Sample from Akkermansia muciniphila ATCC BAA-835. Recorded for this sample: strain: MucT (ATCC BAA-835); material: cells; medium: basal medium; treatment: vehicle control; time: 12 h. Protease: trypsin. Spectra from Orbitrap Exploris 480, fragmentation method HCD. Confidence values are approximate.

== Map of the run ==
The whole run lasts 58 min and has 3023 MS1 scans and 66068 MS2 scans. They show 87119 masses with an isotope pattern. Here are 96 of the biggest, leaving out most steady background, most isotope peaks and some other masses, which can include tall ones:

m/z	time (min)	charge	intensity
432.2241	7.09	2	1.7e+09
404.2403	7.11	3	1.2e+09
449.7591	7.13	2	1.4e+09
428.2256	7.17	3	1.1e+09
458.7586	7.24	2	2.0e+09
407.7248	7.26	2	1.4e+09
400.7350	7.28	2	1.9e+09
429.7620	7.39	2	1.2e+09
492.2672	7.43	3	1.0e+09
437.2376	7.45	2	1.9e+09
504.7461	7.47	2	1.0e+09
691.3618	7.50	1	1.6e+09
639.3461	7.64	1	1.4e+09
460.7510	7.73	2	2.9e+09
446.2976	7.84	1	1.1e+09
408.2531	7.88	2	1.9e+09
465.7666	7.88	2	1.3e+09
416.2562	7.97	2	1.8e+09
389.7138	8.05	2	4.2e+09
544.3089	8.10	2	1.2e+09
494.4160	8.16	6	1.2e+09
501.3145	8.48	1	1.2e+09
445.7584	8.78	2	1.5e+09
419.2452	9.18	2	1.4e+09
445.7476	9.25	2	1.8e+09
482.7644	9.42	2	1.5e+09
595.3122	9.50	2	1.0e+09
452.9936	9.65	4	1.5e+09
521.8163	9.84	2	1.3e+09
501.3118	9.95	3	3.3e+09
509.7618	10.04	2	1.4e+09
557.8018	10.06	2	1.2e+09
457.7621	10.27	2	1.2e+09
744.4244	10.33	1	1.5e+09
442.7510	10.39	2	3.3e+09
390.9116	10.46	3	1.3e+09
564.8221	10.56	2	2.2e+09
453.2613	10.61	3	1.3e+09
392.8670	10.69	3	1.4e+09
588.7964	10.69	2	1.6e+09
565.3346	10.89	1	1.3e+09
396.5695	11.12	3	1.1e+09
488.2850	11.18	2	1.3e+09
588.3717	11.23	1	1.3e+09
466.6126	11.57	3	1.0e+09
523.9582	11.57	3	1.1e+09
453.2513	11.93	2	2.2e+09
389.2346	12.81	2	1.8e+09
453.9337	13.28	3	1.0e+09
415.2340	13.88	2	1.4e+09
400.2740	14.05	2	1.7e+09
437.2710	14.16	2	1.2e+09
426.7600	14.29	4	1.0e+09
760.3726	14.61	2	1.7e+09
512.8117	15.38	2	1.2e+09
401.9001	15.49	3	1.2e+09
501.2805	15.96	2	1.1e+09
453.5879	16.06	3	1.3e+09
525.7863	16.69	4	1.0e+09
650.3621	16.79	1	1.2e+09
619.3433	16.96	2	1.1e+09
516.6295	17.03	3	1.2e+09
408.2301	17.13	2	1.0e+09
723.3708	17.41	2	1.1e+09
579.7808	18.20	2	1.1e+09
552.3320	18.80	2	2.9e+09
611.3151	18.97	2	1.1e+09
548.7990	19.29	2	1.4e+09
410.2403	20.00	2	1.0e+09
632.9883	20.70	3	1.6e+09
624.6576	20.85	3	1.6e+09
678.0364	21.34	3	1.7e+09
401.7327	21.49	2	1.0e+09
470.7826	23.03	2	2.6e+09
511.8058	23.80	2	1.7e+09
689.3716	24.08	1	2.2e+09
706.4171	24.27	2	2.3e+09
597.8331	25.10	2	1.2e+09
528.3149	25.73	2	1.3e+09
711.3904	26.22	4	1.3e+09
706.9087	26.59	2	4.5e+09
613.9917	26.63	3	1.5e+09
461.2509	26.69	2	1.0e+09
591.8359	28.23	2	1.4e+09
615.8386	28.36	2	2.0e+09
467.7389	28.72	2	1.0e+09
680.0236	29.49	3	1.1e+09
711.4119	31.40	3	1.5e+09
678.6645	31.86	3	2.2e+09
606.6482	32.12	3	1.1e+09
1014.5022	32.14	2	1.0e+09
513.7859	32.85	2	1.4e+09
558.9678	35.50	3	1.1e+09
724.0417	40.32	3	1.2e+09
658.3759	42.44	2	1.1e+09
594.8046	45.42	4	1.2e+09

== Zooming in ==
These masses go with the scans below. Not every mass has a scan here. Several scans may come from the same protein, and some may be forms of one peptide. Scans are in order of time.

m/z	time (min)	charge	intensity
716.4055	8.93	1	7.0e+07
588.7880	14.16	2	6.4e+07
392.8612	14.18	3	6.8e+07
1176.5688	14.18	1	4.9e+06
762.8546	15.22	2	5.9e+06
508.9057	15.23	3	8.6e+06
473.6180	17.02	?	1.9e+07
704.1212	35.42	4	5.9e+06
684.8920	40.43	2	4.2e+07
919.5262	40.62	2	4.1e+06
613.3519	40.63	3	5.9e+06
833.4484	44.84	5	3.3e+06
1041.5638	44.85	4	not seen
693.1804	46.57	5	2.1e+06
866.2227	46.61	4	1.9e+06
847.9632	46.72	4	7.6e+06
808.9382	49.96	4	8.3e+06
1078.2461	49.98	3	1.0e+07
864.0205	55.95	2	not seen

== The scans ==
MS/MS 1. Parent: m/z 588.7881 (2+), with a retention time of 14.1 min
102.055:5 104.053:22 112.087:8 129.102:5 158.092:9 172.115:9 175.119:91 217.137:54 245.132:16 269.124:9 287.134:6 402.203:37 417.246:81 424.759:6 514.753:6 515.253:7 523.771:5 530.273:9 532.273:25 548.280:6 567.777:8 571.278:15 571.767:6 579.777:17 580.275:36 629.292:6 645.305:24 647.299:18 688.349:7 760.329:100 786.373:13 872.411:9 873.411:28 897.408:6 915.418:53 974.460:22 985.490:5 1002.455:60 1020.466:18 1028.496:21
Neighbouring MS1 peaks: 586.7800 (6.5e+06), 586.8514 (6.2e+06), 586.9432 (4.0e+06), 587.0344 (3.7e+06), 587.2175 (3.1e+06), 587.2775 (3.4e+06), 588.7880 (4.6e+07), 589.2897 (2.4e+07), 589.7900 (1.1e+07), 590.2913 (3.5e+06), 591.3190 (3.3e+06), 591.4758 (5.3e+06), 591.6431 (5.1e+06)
Leading candidate: MLERDDLER
Assignment confidence: confident
Runners-up: none in contention
Protein: ATPase AAA-2 domain protein (Amuc_0059, B2ULB6)
Fragment assignments: b6+ at 760.329; y1+ at 175.119; y3+ at 417.246; b8+ at 1002.455; a2+ at 217.137; y7-NH3+ at 915.418; y6++ at 402.203; precursor-NH3++ at 580.275; b7+ at 873.411; y4+ at 532.273; b5+ at 645.305; imm. M at 104.053; a8+ at 974.460; y8-NH3+ at 1028.496; y5+ at 647.299; precursor-H2O++ at 579.777; b2+ at 245.132; y6-NH3+ at 786.373; y1-NH3+ at 158.092; b4+ at 530.273; imm. R-NH3 at 112.087; y8-NH3++ M+1 at 515.253; y5-H2O+ at 629.292; y2-NH3+ at 287.134; y8-NH3++ at 514.753; imm. E at 102.055

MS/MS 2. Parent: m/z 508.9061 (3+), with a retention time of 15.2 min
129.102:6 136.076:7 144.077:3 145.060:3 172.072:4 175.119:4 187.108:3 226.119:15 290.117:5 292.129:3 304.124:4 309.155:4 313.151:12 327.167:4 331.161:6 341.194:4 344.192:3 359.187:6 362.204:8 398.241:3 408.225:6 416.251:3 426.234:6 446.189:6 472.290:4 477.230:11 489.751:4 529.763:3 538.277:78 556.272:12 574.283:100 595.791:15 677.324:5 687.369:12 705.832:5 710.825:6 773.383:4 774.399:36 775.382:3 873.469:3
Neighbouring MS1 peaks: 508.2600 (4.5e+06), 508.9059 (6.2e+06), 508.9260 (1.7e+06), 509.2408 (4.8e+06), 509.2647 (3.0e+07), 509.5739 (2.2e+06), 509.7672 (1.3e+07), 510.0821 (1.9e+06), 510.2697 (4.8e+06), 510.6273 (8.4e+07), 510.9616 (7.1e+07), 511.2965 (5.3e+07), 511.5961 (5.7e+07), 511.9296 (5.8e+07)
Leading candidate: NGYDPQYGARPMR
Assignment confidence: confident
Runners-up: none in contention
Protein: ATPase AAA-2 domain protein (Amuc_0059, B2ULB6)
Fragment assignments: y9++ at 538.277; y10++ at 595.791; y6+ at 687.369; imm. Y at 136.076; y12++ at 705.832; y11++ at 677.324; b2+ at 172.072; y1+ at 175.119; y8++ at 489.751; a2+ at 144.077; y9-NH3++ at 529.763; y6++ at 344.192; internal YGA at 292.129

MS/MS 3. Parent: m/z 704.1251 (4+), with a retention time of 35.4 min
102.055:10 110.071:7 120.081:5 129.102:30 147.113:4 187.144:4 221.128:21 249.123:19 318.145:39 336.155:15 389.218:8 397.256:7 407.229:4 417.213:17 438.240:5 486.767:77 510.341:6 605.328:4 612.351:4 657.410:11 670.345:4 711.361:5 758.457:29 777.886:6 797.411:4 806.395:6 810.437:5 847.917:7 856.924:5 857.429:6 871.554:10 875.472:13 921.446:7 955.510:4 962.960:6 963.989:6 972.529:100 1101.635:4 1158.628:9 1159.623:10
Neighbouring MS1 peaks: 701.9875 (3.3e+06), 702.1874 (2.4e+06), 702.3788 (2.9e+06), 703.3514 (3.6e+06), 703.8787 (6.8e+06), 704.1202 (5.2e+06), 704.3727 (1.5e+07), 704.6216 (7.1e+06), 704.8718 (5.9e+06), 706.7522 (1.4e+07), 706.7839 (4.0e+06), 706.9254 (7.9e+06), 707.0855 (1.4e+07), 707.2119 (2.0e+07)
Leading candidate: GDVKPGDKIEAVETDGTETLTFLHIK
Assignment confidence: fairly confident
Runners-up: none in contention
Protein: ATPase AAA-2 domain protein (Amuc_0059, B2ULB6)
Fragment assignments: y1-H2O+ at 129.102; y6+ at 758.457; y5+ at 657.410; imm. E at 102.055; y3+ at 397.256; b17-H2O++ at 847.917; b18++ at 921.446; imm. H at 110.071; b17++ M+1 at 857.429; b19-H2O++ at 962.960; b15++ at 777.886; b16++ at 806.395; y4+ at 510.341; b14-H2O++ at 711.361; imm. F at 120.081; b17++ at 856.924; y9+ at 1101.635; b12++ at 605.328; b8+ at 797.411; y1+ at 147.113
Another precursor seems to contribute: TFSVPPGFQSALR/2 at m/z 703.88, with b2+ at 249.123; b3+ at 336.155; y8+ at 875.472; y9+ at 972.529; y11+ at 1158.628

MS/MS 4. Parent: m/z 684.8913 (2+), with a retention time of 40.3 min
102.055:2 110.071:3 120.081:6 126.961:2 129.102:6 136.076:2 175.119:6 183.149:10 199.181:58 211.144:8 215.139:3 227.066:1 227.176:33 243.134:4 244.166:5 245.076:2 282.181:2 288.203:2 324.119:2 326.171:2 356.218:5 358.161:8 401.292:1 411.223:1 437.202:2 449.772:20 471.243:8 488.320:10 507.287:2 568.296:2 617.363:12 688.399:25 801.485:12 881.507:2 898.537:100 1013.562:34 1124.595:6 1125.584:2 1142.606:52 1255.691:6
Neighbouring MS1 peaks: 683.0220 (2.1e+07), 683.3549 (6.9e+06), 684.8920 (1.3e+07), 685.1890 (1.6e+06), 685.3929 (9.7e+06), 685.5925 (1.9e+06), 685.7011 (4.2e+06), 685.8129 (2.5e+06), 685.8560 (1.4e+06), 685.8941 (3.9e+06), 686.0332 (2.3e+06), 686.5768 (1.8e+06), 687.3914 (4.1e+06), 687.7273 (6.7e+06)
Leading candidate: LLEDPLAESLLR
Assignment confidence: confident
Runners-up: none in contention
Protein: ATPase AAA-2 domain protein (Amuc_0059, B2ULB6)
Fragment assignments: y8+ at 898.537; a2+ at 199.181; y10+ at 1142.606; y9+ at 1013.562; b2+ at 227.176; y6+ at 688.399; y8++ at 449.772; y5+ at 617.363; y7+ at 801.485; y4+ at 488.320; internal PL-CO at 183.149; internal LED at 358.161; b4+ at 471.243; internal PL at 211.144; y11+ at 1255.691; y10-H2O+ at 1124.595; y1+ at 175.119; b3+ at 356.218; internal LE at 243.134; internal LE-CO at 215.139; y8-NH3+ at 881.507; internal ED at 245.076; imm. E at 102.055; y10-NH3+ at 1125.584; y9++ at 507.287; internal DPL at 326.171; b5+ at 568.296; y2+ at 288.203; internal PLA at 282.181; internal PLAE at 411.223; y3+ at 401.292; internal ED-H2O at 227.066

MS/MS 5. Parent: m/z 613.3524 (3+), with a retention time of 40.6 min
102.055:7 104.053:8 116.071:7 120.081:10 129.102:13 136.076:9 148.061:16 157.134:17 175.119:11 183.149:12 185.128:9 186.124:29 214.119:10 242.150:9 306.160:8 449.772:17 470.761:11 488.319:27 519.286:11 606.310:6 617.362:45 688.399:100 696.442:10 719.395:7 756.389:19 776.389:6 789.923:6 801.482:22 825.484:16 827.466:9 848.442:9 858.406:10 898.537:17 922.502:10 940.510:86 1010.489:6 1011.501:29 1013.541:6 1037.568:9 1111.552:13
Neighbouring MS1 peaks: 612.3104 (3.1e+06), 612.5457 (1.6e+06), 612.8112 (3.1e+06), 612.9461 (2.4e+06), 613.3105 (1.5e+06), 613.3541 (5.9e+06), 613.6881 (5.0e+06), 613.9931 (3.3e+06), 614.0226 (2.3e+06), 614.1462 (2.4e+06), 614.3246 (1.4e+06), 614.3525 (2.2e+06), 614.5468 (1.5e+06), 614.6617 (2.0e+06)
Compared with scan 4, the neutral mass is about 469.27 Da heavier. The peaks in common include scan 4's y1+, y4+, y5+, y6+, y7+, y8+ and y8++. Moved by the same mass: that scan's b2+ to 696.442 (b6+ here), b3+ to 825.484 (b7+ here), b4+ to 940.510 (b8+ here), b5+ to 1037.568 (b9+ here).
Leading candidate: AIERLLEDPLAESLLR
Assignment confidence: confident
Runners-up: none in contention
Protein: ATPase AAA-2 domain protein (Amuc_0059, B2ULB6)
Fragment assignments: y6+ at 688.399; b8+ at 940.510; y5+ at 617.362; y4+ at 488.319; y7+ at 801.482; y8++ at 449.772; y8+ at 898.537; a2+ at 157.134; b7+ at 825.484; b9++ at 519.286; b8++ at 470.761; y1+ at 175.119; b8-H2O+ at 922.502; b6+ at 696.442; b2+ at 185.128; y14++ at 827.466; b9+ at 1037.568; imm. E at 102.055

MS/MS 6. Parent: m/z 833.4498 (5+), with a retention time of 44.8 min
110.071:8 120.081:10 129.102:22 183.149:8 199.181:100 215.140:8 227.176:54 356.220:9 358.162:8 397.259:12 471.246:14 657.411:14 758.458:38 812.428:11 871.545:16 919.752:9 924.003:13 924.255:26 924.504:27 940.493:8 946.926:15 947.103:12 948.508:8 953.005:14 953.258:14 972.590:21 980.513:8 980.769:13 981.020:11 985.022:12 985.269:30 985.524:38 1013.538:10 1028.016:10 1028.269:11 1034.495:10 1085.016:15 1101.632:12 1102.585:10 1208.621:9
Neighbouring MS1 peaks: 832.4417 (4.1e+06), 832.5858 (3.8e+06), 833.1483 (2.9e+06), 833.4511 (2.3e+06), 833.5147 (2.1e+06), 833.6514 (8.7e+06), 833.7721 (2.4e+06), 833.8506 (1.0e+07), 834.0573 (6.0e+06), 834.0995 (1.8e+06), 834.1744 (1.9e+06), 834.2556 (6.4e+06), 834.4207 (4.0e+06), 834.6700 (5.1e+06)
Relative to scan 3, the neutral mass is about 1349.74 Da heavier. Recurring here: that scan's y3+, y5+, y6+ and y9+.
Leading candidate: LLEDPLAESLLRGDVKPGDKIEAVETDGTETLTFLHIK
Assignment confidence: fairly confident
Runners-up: none in contention
Protein: ATPase AAA-2 domain protein (Amuc_0059, B2ULB6)
Fragment assignments: a2+ at 199.181; b2+ at 227.176; y6+ at 758.458; y1-H2O+ at 129.102; y8+ at 972.590; y7+ at 871.545; y5+ at 657.411; b4+ at 471.246; y9+ at 1101.632; y3+ at 397.259; imm. F at 120.081; b3+ at 356.220; internal TL at 215.140; imm. H at 110.071; internal LED at 358.162

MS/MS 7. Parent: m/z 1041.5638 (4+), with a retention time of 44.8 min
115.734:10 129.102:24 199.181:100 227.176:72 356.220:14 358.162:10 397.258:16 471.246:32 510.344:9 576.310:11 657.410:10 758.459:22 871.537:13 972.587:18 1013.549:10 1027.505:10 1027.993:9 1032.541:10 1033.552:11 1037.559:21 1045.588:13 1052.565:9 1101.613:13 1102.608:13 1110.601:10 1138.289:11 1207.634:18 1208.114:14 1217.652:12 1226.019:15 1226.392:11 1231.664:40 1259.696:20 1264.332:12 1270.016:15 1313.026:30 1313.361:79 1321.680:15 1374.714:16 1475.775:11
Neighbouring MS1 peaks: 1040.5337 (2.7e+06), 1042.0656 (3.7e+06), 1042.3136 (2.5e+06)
Same neutral mass as scan 6, at another charge and at about the same time. Shared peaks include that scan's b3+, b4+, y3+, y5+, y6+, y7+, y8+ and y9+.
Leading candidate: LLEDPLAESLLRGDVKPGDKIEAVETDGTETLTFLHIK
Assignment confidence: fairly confident
Runners-up: none in contention
Protein: ATPase AAA-2 domain protein (Amuc_0059, B2ULB6)
Fragment assignments: a2+ at 199.181; y36+++ M+1 at 1313.361; b2+ at 227.176; y34+++ at 1231.664; b4+ at 471.246; y36+++ at 1313.026; y1-H2O+ at 129.102; y6+ at 758.459; y11+ at 1259.696; y22++ at 1207.634; y8+ at 972.587; y3+ at 397.258; y12+ at 1374.714; y35+++ at 1270.016; b3+ at 356.220; y7+ at 871.537; y9+ M+1 at 1102.608; y9+ at 1101.613; y13+ at 1475.775; y5+ at 657.410; internal LED at 358.162; y4+ at 510.344

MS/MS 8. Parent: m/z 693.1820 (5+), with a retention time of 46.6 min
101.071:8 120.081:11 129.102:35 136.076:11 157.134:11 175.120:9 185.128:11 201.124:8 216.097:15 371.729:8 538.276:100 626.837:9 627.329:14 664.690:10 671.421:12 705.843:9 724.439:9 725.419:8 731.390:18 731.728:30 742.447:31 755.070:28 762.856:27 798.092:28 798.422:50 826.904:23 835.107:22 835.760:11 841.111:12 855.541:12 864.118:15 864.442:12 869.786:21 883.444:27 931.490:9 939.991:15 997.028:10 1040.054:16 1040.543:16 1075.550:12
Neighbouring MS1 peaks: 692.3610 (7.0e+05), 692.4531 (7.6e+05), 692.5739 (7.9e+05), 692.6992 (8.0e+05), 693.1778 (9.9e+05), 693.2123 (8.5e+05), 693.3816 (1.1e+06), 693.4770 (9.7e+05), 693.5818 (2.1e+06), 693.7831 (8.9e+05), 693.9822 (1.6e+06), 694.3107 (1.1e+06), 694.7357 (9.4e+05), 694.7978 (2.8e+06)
Compared with scan 2, the neutral mass is about 1937.18 Da heavier. Recurring here: scan 2's y1+, y9++ and y12++.
Leading candidate: TKNITLALSQEALSLIIKNGYDPQYGARPMR
Assignment confidence: confident
Runners-up: none in contention
Protein: ATPase AAA-2 domain protein (Amuc_0059, B2ULB6)
Fragment assignments: y9++ at 538.276; y21+++ M+1 at 798.422; b7+ at 742.447; y19+++ M+1 at 731.728; y21+++ at 798.092; y20+++ at 755.070; y13++ at 762.856; y15++ at 883.444; y14++ at 826.904; y23+++ at 869.786; y19+++ at 731.390; y18++ at 1040.054; internal SQ at 216.097; y16++ at 939.991; b12-NH3++ at 627.329; b8+ at 855.541; y9+ at 1075.550; b6+ at 671.421; imm. Y at 136.076; internal LA at 185.128; internal LA-CO at 157.134; y17+++ at 664.690; y16-NH3++ at 931.490; y12++ at 705.843; b7-H2O+ at 724.439; y1+ at 175.120; b12-H2O++ at 626.837; internal LS at 201.124; b7-NH3+ at 725.419; b7++ at 371.729; imm. Q at 101.071

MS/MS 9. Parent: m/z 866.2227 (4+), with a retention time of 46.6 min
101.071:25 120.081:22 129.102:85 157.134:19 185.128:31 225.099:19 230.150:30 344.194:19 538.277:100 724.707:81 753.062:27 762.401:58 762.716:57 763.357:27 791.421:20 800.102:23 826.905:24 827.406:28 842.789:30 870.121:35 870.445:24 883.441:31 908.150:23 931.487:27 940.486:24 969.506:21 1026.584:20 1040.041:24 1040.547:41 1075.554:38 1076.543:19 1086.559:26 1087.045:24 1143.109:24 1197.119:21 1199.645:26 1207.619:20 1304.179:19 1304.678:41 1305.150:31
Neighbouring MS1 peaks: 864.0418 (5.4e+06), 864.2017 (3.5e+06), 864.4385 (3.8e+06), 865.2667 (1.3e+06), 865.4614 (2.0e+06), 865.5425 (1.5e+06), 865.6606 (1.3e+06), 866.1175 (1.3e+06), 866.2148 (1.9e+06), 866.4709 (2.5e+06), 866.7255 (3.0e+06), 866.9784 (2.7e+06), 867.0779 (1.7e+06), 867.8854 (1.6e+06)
Same neutral mass as scan 8, at another charge and at about the same time. Recurring here: scan 8's y9+, y9++, y14++, y15++ and y18++.
Leading candidate: TKNITLALSQEALSLIIKNGYDPQYGARPMR
Assignment confidence: fairly confident
Runners-up: none in contention
Protein: ATPase AAA-2 domain protein (Amuc_0059, B2ULB6)
Fragment assignments: y9++ at 538.277; y18++ M+1 at 1040.547; y23++ M+1 at 1304.678; y9+ at 1075.554; y15++ at 883.441; b2+ at 230.150; y14++ M+1 at 827.406; y16-NH3++ at 931.487; b11+ at 1199.645; imm. Q at 101.071; y14++ at 826.905; y18++ at 1040.041; y23++ at 1304.179; b3+ at 344.194

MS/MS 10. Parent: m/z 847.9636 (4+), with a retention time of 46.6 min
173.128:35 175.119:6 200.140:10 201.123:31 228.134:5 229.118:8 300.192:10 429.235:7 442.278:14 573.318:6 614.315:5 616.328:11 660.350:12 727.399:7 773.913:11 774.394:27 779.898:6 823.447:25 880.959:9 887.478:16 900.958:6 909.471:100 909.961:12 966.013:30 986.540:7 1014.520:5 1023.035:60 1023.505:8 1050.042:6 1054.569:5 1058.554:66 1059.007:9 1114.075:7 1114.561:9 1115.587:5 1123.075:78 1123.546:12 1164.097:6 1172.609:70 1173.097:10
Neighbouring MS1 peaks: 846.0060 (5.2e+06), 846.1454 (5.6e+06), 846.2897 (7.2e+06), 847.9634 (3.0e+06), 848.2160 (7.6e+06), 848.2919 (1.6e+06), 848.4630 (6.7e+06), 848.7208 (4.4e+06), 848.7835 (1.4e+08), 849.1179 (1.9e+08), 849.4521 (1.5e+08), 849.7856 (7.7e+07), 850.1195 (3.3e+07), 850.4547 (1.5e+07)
Leading candidate: NITLALSQEALSLIIKNGYDPQYGARPMRR
Assignment confidence: tentative
Runners-up: none in contention
Protein: ATPase AAA-2 domain protein (Amuc_0059, B2ULB6), if the peptide is right
Fragment assignments: y10++ at 616.328; a2+ at 200.140; y1+ at 175.119; b2+ at 228.134; y28+++ at 1054.569
Another precursor seems to contribute: SIVEANIGDVGRFAEVLNSMPAVR/3 at m/z 848.78, with b2+ at 201.123; b3+ at 300.192; b4+ at 429.235; y4+ at 442.278; y5+ at 573.318; b6+ at 614.315; y6+ at 660.350; b7+ at 727.399; y7+ at 774.394; y8+ at 887.478; y9+ at 986.540; y10+ at 1115.587

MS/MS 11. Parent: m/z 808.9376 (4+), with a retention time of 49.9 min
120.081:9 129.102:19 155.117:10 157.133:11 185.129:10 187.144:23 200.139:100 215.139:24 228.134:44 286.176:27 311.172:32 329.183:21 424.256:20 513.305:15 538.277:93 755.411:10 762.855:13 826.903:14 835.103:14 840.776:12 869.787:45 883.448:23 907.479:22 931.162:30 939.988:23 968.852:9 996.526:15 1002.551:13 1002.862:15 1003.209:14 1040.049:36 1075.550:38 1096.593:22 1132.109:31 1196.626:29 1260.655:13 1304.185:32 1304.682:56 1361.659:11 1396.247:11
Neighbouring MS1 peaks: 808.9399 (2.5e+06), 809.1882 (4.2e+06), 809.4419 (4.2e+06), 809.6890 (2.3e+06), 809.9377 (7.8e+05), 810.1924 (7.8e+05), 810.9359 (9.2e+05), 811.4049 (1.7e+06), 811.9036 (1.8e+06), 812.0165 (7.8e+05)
Against scan 9, this peptide measures about 229.14 Da lighter. The peaks in common include scan 9's y9+, y9++, y14++, y15++, y18++ and y23++.
Leading candidate: NITLALSQEALSLIIKNGYDPQYGARPMR
Assignment confidence: confident
Runners-up: none in contention
Protein: ATPase AAA-2 domain protein (Amuc_0059, B2ULB6)
Fragment assignments: a2+ at 200.139; y9++ at 538.277; y23++ M+1 at 1304.682; y23+++ at 869.787; b2+ at 228.134; y9+ at 1075.550; y18++ at 1040.049; b3-H2O+ at 311.172; y23++ at 1304.185; y20++ at 1132.109; y25+++ at 931.162; y21++ at 1196.626; internal TLA at 286.176; internal IT at 215.139; y16++ at 939.988; internal IT-CO at 187.144; y15++ at 883.448; y19++ at 1096.593; y24+++ at 907.479; b3+ at 329.183; b4-H2O+ at 424.256; b5+ at 513.305; y17++ at 996.526; y14++ at 826.903; y13++ at 762.855; y22++ at 1260.655; y27+++ at 1002.551; y22+++ at 840.776; y25++ at 1396.247; internal LA-CO at 157.133; internal LA at 185.129; y26+++ at 968.852

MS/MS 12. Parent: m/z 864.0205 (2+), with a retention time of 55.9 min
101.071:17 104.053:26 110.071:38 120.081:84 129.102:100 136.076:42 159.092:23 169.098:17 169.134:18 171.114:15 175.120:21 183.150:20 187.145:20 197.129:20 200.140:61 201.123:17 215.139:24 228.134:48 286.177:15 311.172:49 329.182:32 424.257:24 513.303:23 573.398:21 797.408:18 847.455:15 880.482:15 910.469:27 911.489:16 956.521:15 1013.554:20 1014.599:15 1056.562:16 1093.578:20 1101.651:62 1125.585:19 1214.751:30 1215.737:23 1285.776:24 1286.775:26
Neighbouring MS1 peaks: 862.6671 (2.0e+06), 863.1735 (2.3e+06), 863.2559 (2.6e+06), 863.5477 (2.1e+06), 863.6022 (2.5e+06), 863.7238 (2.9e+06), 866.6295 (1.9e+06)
Compared with scan 11, the neutral mass is about 1505.69 Da lighter. Recurring here: scan 11's b2+, b3+ and b5+.
Leading candidate: NITLALSQEALSLIIK
Assignment confidence: fairly confident
Runners-up: none in contention
Protein: ATPase AAA-2 domain protein (Amuc_0059, B2ULB6)
Fragment assignments: y1-H2O+ at 129.102; y10+ at 1101.651; a2+ at 200.140; b3-H2O+ at 311.172; b2+ at 228.134; b3+ at 329.182; y12+ M+1 at 1286.775; b4-H2O+ at 424.257; y12+ at 1285.776; b5+ at 513.303; y5+ at 573.398; imm. Q at 101.071; internal TLA at 286.177

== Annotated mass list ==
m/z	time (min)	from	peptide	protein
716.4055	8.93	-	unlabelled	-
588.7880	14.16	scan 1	MLERDDLER	ATPase AAA-2 domain protein (B2ULB6)
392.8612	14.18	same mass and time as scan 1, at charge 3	MLERDDLER	ATPase AAA-2 domain protein (B2ULB6)
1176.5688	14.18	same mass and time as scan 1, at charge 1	MLERDDLER	ATPase AAA-2 domain protein (B2ULB6)
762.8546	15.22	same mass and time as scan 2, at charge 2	NGYDPQYGARPMR	ATPase AAA-2 domain protein (B2ULB6)
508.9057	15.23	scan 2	NGYDPQYGARPMR	ATPase AAA-2 domain protein (B2ULB6)
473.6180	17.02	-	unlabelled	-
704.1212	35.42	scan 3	GDVKPGDKIEAVETDGTETLTFLHIK	ATPase AAA-2 domain protein (B2ULB6)
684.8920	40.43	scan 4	LLEDPLAESLLR	ATPase AAA-2 domain protein (B2ULB6)
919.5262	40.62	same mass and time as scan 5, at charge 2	AIERLLEDPLAESLLR	ATPase AAA-2 domain protein (B2ULB6)
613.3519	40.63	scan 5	AIERLLEDPLAESLLR	ATPase AAA-2 domain protein (B2ULB6)
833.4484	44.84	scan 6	LLEDPLAESLLRGDVKPGDKIEAVETDGTETLTFLHIK	ATPase AAA-2 domain protein (B2ULB6)
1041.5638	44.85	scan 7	LLEDPLAESLLRGDVKPGDKIEAVETDGTETLTFLHIK	ATPase AAA-2 domain protein (B2ULB6)
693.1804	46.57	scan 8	TKNITLALSQEALSLIIKNGYDPQYGARPMR	ATPase AAA-2 domain protein (B2ULB6)
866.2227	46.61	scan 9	TKNITLALSQEALSLIIKNGYDPQYGARPMR	ATPase AAA-2 domain protein (B2ULB6)
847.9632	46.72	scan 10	NITLALSQEALSLIIKNGYDPQYGARPMRR (uncertain)	ATPase AAA-2 domain protein (B2ULB6), if the peptide is right
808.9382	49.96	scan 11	NITLALSQEALSLIIKNGYDPQYGARPMR	ATPase AAA-2 domain protein (B2ULB6)
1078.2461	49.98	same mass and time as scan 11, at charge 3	NITLALSQEALSLIIKNGYDPQYGARPMR	ATPase AAA-2 domain protein (B2ULB6)
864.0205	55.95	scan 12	NITLALSQEALSLIIK	ATPase AAA-2 domain protein (B2ULB6)

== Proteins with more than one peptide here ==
- Scans 1, 2, 3, 4, 5, 6, 7, 8, 9, 11 and 12: 9 peptides of ATPase AAA-2 domain protein (Amuc_0059, B2ULB6). These scans cover residues 743-751, 766-796 and 798-839 of its 860 residues. Scan 10 may belong here too.